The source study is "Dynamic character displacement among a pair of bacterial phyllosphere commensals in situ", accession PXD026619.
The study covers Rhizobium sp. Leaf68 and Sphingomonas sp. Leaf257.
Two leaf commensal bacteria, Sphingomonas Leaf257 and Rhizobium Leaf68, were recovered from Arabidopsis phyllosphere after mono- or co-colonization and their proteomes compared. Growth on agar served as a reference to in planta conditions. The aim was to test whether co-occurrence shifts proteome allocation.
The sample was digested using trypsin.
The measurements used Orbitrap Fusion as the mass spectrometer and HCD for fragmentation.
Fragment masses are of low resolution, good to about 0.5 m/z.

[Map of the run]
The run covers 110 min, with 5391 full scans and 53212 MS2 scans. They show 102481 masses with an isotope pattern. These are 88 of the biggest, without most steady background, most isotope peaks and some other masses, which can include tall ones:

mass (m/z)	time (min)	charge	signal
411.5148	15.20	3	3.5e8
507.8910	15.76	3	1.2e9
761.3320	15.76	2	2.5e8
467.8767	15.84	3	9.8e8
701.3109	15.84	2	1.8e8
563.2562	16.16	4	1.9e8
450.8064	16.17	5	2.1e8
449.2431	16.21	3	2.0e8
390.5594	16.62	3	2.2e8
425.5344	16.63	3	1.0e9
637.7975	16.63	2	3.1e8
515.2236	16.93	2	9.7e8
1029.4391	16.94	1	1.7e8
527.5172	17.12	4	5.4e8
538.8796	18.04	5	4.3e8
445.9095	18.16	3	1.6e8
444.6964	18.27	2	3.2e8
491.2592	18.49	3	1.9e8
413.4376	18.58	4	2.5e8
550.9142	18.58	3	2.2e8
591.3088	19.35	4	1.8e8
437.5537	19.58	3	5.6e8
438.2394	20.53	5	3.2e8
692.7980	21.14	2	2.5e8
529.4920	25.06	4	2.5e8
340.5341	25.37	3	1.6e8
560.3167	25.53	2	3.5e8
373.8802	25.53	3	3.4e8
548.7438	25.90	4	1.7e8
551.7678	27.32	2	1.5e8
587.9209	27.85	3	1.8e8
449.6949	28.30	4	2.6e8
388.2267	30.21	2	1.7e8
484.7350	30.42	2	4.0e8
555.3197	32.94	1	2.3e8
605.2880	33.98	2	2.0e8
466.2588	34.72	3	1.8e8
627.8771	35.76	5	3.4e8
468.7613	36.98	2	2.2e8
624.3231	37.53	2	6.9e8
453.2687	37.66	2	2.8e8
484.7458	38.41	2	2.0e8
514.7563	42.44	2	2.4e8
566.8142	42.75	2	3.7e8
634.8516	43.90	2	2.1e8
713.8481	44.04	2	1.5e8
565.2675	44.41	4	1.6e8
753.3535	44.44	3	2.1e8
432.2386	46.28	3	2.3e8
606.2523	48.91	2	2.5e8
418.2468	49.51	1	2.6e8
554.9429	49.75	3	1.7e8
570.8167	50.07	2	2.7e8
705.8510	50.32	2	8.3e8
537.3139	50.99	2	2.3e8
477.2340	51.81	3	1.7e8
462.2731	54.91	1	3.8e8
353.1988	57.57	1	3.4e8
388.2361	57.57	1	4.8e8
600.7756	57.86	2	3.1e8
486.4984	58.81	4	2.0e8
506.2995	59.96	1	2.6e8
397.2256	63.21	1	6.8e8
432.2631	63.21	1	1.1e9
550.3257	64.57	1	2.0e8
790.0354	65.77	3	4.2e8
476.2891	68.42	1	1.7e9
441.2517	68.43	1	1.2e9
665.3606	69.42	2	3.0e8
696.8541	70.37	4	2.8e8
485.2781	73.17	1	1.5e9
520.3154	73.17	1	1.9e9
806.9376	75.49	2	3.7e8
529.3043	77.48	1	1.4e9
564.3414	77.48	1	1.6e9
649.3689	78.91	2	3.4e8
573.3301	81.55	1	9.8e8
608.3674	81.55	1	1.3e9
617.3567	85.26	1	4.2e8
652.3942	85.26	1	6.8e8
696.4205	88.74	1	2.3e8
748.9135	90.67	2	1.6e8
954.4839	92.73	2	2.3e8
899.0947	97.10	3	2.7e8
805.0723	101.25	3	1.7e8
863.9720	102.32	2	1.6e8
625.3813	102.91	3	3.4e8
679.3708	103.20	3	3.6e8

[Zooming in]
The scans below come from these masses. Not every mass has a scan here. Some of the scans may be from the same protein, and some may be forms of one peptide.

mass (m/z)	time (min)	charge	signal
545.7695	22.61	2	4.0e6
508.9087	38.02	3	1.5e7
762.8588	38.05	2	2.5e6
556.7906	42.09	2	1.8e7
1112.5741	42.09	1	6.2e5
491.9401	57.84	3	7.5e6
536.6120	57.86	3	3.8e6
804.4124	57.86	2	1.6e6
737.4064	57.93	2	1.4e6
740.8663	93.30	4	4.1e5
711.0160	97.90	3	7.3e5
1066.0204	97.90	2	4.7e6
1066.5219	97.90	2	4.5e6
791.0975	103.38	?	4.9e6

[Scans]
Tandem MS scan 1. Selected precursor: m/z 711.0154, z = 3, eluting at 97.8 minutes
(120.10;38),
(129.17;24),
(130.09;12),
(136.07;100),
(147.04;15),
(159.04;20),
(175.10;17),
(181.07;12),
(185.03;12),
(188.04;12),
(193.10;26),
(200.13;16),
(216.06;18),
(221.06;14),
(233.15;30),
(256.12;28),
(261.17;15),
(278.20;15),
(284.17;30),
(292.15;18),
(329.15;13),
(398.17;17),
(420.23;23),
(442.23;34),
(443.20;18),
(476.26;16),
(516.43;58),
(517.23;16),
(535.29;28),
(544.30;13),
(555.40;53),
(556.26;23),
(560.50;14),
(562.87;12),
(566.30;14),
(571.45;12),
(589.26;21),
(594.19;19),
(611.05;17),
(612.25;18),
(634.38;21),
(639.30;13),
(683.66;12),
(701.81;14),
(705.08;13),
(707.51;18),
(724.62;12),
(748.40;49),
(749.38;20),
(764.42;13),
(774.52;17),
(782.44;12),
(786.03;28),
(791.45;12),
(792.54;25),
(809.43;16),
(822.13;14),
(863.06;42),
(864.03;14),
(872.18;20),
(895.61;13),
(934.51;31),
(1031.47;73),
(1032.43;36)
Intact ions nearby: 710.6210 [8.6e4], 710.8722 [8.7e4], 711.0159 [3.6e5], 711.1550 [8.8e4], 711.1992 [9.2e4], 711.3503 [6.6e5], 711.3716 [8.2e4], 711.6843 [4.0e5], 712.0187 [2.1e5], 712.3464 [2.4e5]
Peptide matches:
1. IFTNLYGYQPWNVDAAMK (confidence 0.99)
From: NADH-quinone oxidoreductase subunit F (nuoF, A0A7Y7QS01, Sphingomonas sanguinis)
Explained peaks: y1 147.04, y2 278.20, y3++ 175.10, y4 420.23, y5 535.29, y6 634.38, y7 748.40, y8 934.51, y9 1031.47, y9++ 516.43, b2 261.17, b4 476.26, b7 809.43, y1-H2O 129.17, b7-H2O 791.45, a2 233.15, y10-H2O++ or b5-H2O 571.45, prec-H2O+++ 705.08, imm(F) 120.10, imm(Y) 136.07, imm(W) 159.04, y9 isotope 1032.43

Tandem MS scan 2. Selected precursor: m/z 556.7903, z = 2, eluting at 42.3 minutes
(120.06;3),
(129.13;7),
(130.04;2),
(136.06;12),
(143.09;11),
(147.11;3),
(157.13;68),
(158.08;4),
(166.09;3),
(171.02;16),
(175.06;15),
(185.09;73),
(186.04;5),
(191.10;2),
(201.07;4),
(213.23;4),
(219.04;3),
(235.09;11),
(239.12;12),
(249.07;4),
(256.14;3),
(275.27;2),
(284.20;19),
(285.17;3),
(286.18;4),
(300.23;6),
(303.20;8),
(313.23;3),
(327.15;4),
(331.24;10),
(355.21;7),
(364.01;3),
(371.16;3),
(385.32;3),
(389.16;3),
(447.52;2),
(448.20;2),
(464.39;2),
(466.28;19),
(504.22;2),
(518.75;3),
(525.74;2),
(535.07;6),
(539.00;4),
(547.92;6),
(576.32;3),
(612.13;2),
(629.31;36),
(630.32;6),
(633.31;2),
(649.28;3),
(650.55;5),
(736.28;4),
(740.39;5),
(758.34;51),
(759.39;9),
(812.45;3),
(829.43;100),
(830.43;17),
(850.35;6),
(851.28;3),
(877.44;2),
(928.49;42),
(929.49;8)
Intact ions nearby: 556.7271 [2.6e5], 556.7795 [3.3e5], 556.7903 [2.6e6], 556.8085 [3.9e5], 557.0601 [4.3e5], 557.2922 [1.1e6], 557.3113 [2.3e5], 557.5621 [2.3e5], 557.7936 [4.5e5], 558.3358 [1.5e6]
Peptide matches:
1. ALVAEYYQR (confidence 0.99)
From: Cobaltochelatase subunit CobS (cobS, A0ABU5LV58, Sphingomonas sanguinis)
Explained peaks: y1 175.06, y2 303.20, y3 466.28, y4 629.31, y5 758.34, y6 829.43, y7 928.49, b2 185.09, b3 284.20, b4 355.21, y2-NH3 286.18, y3-H2O 448.20, y5-H2O 740.39, y6-NH3 812.45, a3 256.14, a2 or y1-H2O 157.13, imm(Y) 136.06, y4 isotope 630.32, y5 isotope 759.39, y6 isotope 830.43, y7 isotope 929.49

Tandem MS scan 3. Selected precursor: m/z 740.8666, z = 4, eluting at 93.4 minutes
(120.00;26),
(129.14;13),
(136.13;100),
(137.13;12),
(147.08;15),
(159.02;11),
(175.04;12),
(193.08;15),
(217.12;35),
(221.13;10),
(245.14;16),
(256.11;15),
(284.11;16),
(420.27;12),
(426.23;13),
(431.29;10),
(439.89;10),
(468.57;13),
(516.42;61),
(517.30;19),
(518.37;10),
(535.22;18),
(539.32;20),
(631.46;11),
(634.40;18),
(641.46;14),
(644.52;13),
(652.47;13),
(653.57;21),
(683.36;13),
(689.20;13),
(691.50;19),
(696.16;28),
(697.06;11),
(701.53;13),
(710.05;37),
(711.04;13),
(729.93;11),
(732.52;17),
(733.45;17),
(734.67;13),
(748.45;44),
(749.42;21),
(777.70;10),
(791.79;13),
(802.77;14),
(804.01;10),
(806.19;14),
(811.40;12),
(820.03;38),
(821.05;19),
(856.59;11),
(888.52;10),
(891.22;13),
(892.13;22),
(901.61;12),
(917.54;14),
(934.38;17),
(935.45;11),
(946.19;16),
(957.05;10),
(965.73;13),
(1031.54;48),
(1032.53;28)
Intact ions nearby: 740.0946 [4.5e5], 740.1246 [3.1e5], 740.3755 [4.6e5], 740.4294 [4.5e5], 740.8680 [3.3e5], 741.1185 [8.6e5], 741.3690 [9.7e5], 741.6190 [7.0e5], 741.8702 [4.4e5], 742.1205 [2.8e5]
Compared with scan 1, the neutral mass is about 829.41 Da heavier. The peaks in common include scan 1's y1, y4, y5, y6, y7, y8, y9 and y9++.
Peptide matches:
1. MLADKDRIFTNLYGYQPWNVDAAMK (confidence 0.99)
From: NADH-quinone oxidoreductase subunit F (nuoF, A0A7Y7QS01, Sphingomonas sanguinis)
Explained peaks: y1 147.08, y4 420.27, y5 535.22, y6 634.40, y7 748.45, y8 934.38, y9 1031.54, y9++ 516.42, b2 245.14, b4 431.29, b11++ 653.57, b12++ 710.05, b13++ 791.79, b14++ 820.03, b15++ 901.61, b16++ 965.73, y1-H2O 129.14, a2 217.12, imm(F) 120.00, imm(Y) 136.13, imm(W) 159.02, y7 isotope 749.42, y8 isotope 935.45, y9 isotope 1032.53

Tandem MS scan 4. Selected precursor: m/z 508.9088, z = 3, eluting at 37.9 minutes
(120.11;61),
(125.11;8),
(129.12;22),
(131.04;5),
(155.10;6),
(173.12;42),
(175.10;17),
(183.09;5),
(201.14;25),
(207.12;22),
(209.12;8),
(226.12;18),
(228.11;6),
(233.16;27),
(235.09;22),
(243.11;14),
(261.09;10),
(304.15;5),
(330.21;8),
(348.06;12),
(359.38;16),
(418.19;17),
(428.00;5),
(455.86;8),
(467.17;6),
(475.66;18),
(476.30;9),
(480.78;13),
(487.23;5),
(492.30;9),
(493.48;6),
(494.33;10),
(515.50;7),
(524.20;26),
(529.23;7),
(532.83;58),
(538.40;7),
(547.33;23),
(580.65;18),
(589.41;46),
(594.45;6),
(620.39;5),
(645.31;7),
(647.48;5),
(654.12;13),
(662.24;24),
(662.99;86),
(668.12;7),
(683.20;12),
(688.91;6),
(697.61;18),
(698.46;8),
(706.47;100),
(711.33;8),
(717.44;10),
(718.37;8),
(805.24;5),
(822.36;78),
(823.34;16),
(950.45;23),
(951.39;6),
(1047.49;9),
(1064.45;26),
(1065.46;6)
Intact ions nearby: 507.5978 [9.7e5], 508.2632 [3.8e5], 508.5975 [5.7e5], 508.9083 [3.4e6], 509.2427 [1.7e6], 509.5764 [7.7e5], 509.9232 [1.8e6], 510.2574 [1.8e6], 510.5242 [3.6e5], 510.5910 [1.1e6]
Peptide matches:
1. LSFLNKC[Carbamidomethyl]DENER (confidence 0.99)
From: Cobaltochelatase subunit CobS (cobS, A0ABU5LV58, Sphingomonas sanguinis)
Explained peaks: y1 175.10, y2 304.15, y3 418.19, y5 662.24, y6 822.36, y7 950.45, y7++ 475.66, y8 1064.45, y8++ 532.83, y9++ 589.41, y10++ 662.99, y11++ 706.47, b2 201.14, b3 348.06, y4-H2O 529.23, y5-NH3 645.31, b2-H2O 183.09, b3-H2O 330.21, b8-H2O++ 480.78, a2 173.12, y4 or a5 547.33, imm(F) 120.11, y6 isotope 823.34, y7 isotope 951.39, y8 isotope 1065.46

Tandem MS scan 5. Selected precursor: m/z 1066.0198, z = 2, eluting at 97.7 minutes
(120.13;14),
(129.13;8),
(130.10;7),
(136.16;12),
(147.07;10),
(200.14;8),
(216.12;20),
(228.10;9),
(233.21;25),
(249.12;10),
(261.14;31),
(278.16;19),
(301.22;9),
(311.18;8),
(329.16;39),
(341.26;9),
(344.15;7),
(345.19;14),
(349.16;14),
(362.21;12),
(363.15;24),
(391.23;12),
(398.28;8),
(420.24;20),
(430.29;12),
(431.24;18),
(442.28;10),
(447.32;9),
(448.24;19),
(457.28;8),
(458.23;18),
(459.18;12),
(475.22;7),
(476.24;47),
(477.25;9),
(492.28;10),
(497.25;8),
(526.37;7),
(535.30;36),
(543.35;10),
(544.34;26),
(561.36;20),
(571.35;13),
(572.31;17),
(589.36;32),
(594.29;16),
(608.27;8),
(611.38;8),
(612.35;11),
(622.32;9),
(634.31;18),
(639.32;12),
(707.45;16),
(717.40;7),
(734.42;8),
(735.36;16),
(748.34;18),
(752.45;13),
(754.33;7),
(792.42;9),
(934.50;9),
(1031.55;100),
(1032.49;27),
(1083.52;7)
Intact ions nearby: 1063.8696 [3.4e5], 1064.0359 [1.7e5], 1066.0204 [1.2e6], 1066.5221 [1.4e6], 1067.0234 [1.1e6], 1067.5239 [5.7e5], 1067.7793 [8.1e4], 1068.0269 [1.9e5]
Same neutral mass as scan 1, at another charge and at about the same time. Shared peaks include that scan's y1, y2, y4, y5, y6, y7, y8 and y9.
Peptide matches:
1. IFTNLYGYQPWNVDAAMK (confidence 0.99)
From: NADH-quinone oxidoreductase subunit F (nuoF, A0A7Y7QS01, Sphingomonas sanguinis)
Explained peaks: y1 147.07, y2 278.16, y3 349.16, y4 420.24, y5 535.30, y6 634.31, y7 748.34, y8 934.50, y9 1031.55, b2 261.14, b3 362.21, b4 476.24, b5 589.36, b6 752.45, y1-H2O 129.13, b3-H2O 344.15, b4-H2O 458.23, b5-H2O 571.35, b5-NH3 572.31, b6-H2O 734.42, b6-NH3 735.36, b7-NH3 792.42, b9-NH3 1083.52, a2 233.21, a4 448.24, a5 561.36, imm(F) 120.13, imm(Y) 136.16, b4 isotope 477.25, y9 isotope 1032.49

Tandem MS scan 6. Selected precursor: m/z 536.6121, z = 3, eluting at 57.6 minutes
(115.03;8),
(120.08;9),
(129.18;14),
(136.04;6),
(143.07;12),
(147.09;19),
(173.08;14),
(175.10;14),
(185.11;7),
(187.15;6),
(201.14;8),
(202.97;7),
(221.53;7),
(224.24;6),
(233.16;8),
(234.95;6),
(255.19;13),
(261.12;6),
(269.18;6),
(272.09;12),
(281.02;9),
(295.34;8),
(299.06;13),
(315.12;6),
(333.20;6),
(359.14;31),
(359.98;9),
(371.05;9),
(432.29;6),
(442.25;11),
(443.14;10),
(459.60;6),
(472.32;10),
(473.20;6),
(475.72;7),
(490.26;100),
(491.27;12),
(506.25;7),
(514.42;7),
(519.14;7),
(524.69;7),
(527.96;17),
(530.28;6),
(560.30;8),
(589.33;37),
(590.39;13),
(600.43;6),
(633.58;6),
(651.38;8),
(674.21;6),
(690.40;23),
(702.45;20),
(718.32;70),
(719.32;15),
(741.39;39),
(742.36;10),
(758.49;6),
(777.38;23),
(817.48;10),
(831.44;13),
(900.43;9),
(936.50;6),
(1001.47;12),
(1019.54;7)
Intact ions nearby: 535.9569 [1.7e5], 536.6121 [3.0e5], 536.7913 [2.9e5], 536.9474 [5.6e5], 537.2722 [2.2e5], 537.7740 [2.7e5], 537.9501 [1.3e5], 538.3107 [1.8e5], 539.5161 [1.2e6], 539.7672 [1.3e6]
Peptide matches:
1. KGFVNGDISTVMSPR (confidence 0.99)
From: Cobaltochelatase subunit CobS (cobS, A0ABU5LV58, Sphingomonas sanguinis)
Explained peaks: y1 175.10, y2 272.09, y3 359.14, y4 490.26, y5 589.33, y5++ 295.34, y6 690.40, y7 777.38, b3 333.20, b4 432.29, b7 718.32, b8 831.44, b10 1019.54, y2-NH3 255.19, y4-H2O 472.32, b3-H2O 315.12, b9-H2O 900.43, b10-H2O 1001.47, imm(F) 120.08, y3 isotope 359.98, y4 isotope 491.27, y5 isotope 590.39, b7 isotope 719.32

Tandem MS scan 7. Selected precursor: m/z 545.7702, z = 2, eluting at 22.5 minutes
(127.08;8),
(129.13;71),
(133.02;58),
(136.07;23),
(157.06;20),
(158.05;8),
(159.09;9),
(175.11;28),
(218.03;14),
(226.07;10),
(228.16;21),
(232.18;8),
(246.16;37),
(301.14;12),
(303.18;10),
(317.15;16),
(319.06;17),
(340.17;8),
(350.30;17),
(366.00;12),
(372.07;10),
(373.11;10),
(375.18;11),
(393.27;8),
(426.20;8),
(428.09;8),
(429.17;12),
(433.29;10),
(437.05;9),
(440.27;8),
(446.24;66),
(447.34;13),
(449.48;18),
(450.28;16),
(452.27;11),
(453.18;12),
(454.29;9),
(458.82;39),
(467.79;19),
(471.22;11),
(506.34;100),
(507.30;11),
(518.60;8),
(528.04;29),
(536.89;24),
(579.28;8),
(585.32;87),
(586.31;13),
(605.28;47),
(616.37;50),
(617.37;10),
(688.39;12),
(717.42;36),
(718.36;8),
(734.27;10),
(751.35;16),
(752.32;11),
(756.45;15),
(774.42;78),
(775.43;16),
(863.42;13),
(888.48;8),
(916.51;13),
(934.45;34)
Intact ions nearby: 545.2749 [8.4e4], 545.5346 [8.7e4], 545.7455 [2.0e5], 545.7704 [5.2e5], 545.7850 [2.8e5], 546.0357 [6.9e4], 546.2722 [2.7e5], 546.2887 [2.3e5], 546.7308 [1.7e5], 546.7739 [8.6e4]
Peptide matches:
1. GVC[Carbamidomethyl]GTAVAEAR (confidence 0.98)
From: GAF domain-containing protein (N4G62_11050, A0ABU5LS83, Sphingomonas sanguinis)
Explained peaks: y1 175.11, y2 246.16, y3 375.18, y4 446.24, y6 616.37, y7 717.42, y8 774.42, y9 934.45, y9++ 467.79, b2 157.06, b3 317.15, b10 916.51, y2-H2O 228.16, y4-H2O 428.09, y4-NH3 429.17, y8-H2O 756.45, a2 129.13, a8 688.39, a10 888.48, prec-H2O++ 536.89, y4 isotope 447.34, y6 isotope 617.37, y7 isotope 718.36, y8 isotope 775.43

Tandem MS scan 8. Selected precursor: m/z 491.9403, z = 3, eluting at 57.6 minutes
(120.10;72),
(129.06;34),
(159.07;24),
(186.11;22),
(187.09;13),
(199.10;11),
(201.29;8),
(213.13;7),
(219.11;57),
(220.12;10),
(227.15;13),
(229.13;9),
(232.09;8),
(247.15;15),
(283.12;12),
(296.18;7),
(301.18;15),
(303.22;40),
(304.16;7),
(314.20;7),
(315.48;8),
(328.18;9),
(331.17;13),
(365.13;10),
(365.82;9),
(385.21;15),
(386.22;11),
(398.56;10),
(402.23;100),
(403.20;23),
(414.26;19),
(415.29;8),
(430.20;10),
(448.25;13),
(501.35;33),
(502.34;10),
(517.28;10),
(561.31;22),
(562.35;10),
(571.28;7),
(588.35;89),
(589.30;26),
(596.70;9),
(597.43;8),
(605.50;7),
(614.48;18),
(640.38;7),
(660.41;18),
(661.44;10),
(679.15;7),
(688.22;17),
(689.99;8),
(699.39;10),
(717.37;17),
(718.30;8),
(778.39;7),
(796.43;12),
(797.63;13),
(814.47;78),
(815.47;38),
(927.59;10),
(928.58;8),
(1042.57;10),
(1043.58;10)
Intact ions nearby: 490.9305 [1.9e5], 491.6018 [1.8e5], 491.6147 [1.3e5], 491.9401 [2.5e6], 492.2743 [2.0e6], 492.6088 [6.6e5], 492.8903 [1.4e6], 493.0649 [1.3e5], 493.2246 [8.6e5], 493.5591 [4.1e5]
Peptide matches:
1. VFGKDLPESVVGRA (confidence 0.99)
From: Cobaltochelatase subunit CobS (cobS, A0ABU5LV58, Sphingomonas sanguinis)
Explained peaks: y3 303.22, y4 402.23, y5 501.35, y6 588.35, y7 717.37, y8 814.47, y9 927.59, y10 1042.57, y12++ 614.48, y13++ 688.22, b2 247.15, b6 660.41, b6++ 331.17, y6-NH3 571.28, y7-H2O 699.39, y8-H2O 796.43, y12-H2O++ 605.50, b4-H2O 414.26, a2 219.11, b2-H2O or y2-NH3 229.13, imm(F) 120.10, y4 isotope 403.20, y5 isotope 502.34, y6 isotope 589.30, b6 isotope 661.44, y7 isotope 718.30, y8 isotope 815.47

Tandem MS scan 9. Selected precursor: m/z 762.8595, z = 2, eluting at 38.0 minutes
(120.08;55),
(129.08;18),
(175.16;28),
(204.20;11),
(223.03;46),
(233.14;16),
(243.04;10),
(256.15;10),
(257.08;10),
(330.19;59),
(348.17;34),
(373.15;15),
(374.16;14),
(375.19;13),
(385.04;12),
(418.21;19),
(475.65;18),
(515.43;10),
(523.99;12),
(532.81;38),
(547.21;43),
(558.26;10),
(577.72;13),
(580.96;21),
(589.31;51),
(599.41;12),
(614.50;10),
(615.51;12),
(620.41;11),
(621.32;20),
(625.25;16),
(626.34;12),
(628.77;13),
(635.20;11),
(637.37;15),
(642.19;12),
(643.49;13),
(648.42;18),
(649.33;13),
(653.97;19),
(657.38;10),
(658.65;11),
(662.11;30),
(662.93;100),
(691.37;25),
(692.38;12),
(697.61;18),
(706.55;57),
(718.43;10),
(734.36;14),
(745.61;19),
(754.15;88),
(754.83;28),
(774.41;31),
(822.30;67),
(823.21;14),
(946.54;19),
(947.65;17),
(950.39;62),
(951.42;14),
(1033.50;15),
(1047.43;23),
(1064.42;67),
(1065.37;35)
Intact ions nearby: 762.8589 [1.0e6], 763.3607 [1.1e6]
Same neutral mass as scan 4, at another charge and at about the same time. Recurring here: that scan's y6, y7, y7++, y8, y8++, y9++, y10++ and y11++.
Peptide matches:
1. LSFLNKC[Carbamidomethyl]DENER (confidence 0.99)
From: Cobaltochelatase subunit CobS (cobS, A0ABU5LV58, Sphingomonas sanguinis)
Explained peaks: y1 175.16, y3 418.21, y4 547.21, y6 822.30, y7 950.39, y7++ 475.65, y8 1064.42, y8++ 532.81, y9++ 589.31, y10++ 662.93, y11++ 706.55, b3 348.17, y8-NH3 1047.43, b3-H2O 330.19, b5-NH3 558.26, prec-H2O++ 754.15, imm(F) 120.08, y6 isotope 823.21, y7 isotope 951.42, y8 isotope 1065.37

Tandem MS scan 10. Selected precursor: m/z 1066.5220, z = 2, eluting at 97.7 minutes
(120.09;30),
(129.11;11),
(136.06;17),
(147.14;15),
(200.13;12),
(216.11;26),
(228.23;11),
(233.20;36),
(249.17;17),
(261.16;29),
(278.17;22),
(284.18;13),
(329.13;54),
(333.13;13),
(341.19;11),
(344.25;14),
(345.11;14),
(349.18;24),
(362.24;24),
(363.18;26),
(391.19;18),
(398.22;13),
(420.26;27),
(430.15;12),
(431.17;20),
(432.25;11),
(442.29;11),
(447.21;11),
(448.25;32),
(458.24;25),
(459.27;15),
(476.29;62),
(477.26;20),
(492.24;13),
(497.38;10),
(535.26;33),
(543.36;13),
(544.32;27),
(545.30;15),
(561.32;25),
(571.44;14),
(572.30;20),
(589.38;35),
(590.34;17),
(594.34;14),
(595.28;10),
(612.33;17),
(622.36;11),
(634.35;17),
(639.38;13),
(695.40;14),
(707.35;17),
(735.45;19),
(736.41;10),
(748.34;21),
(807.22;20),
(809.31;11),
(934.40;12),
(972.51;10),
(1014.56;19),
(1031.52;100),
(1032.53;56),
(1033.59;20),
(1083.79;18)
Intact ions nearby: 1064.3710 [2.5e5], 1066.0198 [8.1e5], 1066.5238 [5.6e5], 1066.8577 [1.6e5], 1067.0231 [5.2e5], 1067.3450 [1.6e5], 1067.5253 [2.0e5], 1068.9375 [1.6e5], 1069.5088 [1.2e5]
Peptide matches:
1. IFTNLYGYQPWNVDAAMK picked at isotope +1 (confidence 0.99)
From: NADH-quinone oxidoreductase subunit F (nuoF, A0A7Y7QS01, Sphingomonas sanguinis)
Explained peaks: y1 147.14, y2 278.17, y3 349.18, y4 420.26, y5 535.26, y6 634.35, y7 748.34, y8 934.40, y9 1031.52, b2 261.16, b3 362.24, b4 476.29, b5 589.38, b7 809.31, b8 972.51, y1-H2O 129.11, b3-H2O 344.25, b4-H2O 458.24, b5-NH3 572.30, b6-NH3 735.45, a2 233.20, a4 448.25, a5 561.32, b5-H2O or y10-H2O++ 571.44, imm(F) 120.09, imm(Y) 136.06, b4 isotope 477.26, b5 isotope 590.34, b6-NH3 isotope 736.41, y9 isotope 1032.53

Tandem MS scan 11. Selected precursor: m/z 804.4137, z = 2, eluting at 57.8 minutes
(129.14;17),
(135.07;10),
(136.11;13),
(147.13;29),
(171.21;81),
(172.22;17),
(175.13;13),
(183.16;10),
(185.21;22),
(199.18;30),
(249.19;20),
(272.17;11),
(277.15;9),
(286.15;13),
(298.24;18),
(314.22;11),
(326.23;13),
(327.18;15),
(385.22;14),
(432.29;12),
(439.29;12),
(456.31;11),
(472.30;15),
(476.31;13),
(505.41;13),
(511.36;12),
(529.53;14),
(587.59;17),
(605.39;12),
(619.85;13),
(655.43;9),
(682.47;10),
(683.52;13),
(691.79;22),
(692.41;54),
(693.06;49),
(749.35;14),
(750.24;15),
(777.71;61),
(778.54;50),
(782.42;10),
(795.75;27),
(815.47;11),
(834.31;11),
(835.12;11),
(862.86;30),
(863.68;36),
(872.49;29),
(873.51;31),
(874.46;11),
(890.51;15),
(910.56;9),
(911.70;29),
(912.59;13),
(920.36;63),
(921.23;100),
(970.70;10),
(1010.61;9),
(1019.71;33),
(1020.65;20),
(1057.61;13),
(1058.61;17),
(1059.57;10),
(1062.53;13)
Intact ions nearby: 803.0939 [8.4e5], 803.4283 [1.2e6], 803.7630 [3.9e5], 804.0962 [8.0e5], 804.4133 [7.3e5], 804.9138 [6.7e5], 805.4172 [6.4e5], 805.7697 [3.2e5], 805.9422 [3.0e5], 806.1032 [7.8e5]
The same neutral mass as scan 6, in a different charge state and at about the same time. Recurring here: scan 6's b4, b10, y1, y2 and y7.
Peptide matches:
1. KGFVNGDISTVMSPR (confidence 0.99)
From: Cobaltochelatase subunit CobS (cobS, A0ABU5LV58, Sphingomonas sanguinis)
Explained peaks: y1 175.13, y2 272.17, y7 777.71, y8 890.51, y10 1062.53, b4 432.29, b10 1019.71, y4-H2O 472.30, y8-H2O 872.49, b10 isotope 1020.65

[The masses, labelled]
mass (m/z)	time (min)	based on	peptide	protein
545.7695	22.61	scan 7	GVC[Carbamidomethyl]GTAVAEAR	GAF domain-containing protein (A0ABU5LS83)
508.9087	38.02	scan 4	LSFLNKC[Carbamidomethyl]DENER	cobS
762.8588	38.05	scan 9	LSFLNKC[Carbamidomethyl]DENER	cobS
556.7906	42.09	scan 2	ALVAEYYQR	cobS
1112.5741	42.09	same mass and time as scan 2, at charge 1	ALVAEYYQR	cobS
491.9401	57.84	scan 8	VFGKDLPESVVGRA	cobS
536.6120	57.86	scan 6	KGFVNGDISTVMSPR	cobS
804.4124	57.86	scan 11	KGFVNGDISTVMSPR	cobS
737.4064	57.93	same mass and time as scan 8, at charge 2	VFGKDLPESVVGRA	cobS
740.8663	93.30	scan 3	MLADKDRIFTNLYGYQPWNVDAAMK	nuoF
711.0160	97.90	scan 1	IFTNLYGYQPWNVDAAMK	nuoF
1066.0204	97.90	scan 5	IFTNLYGYQPWNVDAAMK	nuoF
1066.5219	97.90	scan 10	IFTNLYGYQPWNVDAAMK picked at isotope +1	nuoF
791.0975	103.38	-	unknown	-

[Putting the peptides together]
- Scans 1, 3, 5 and 10: 2 peptides of NADH-quinone oxidoreductase subunit F (nuoF, A0A7Y7QS01, Sphingomonas sanguinis). These scans cover residues 1-25 of its 436 residues.
- Scans 2, 4, 6, 8, 9 and 11: 4 peptides of Cobaltochelatase subunit CobS (cobS, A0ABU5LV58, Sphingomonas sanguinis). These scans cover residues 265-279 and 300-334 of its 334 residues.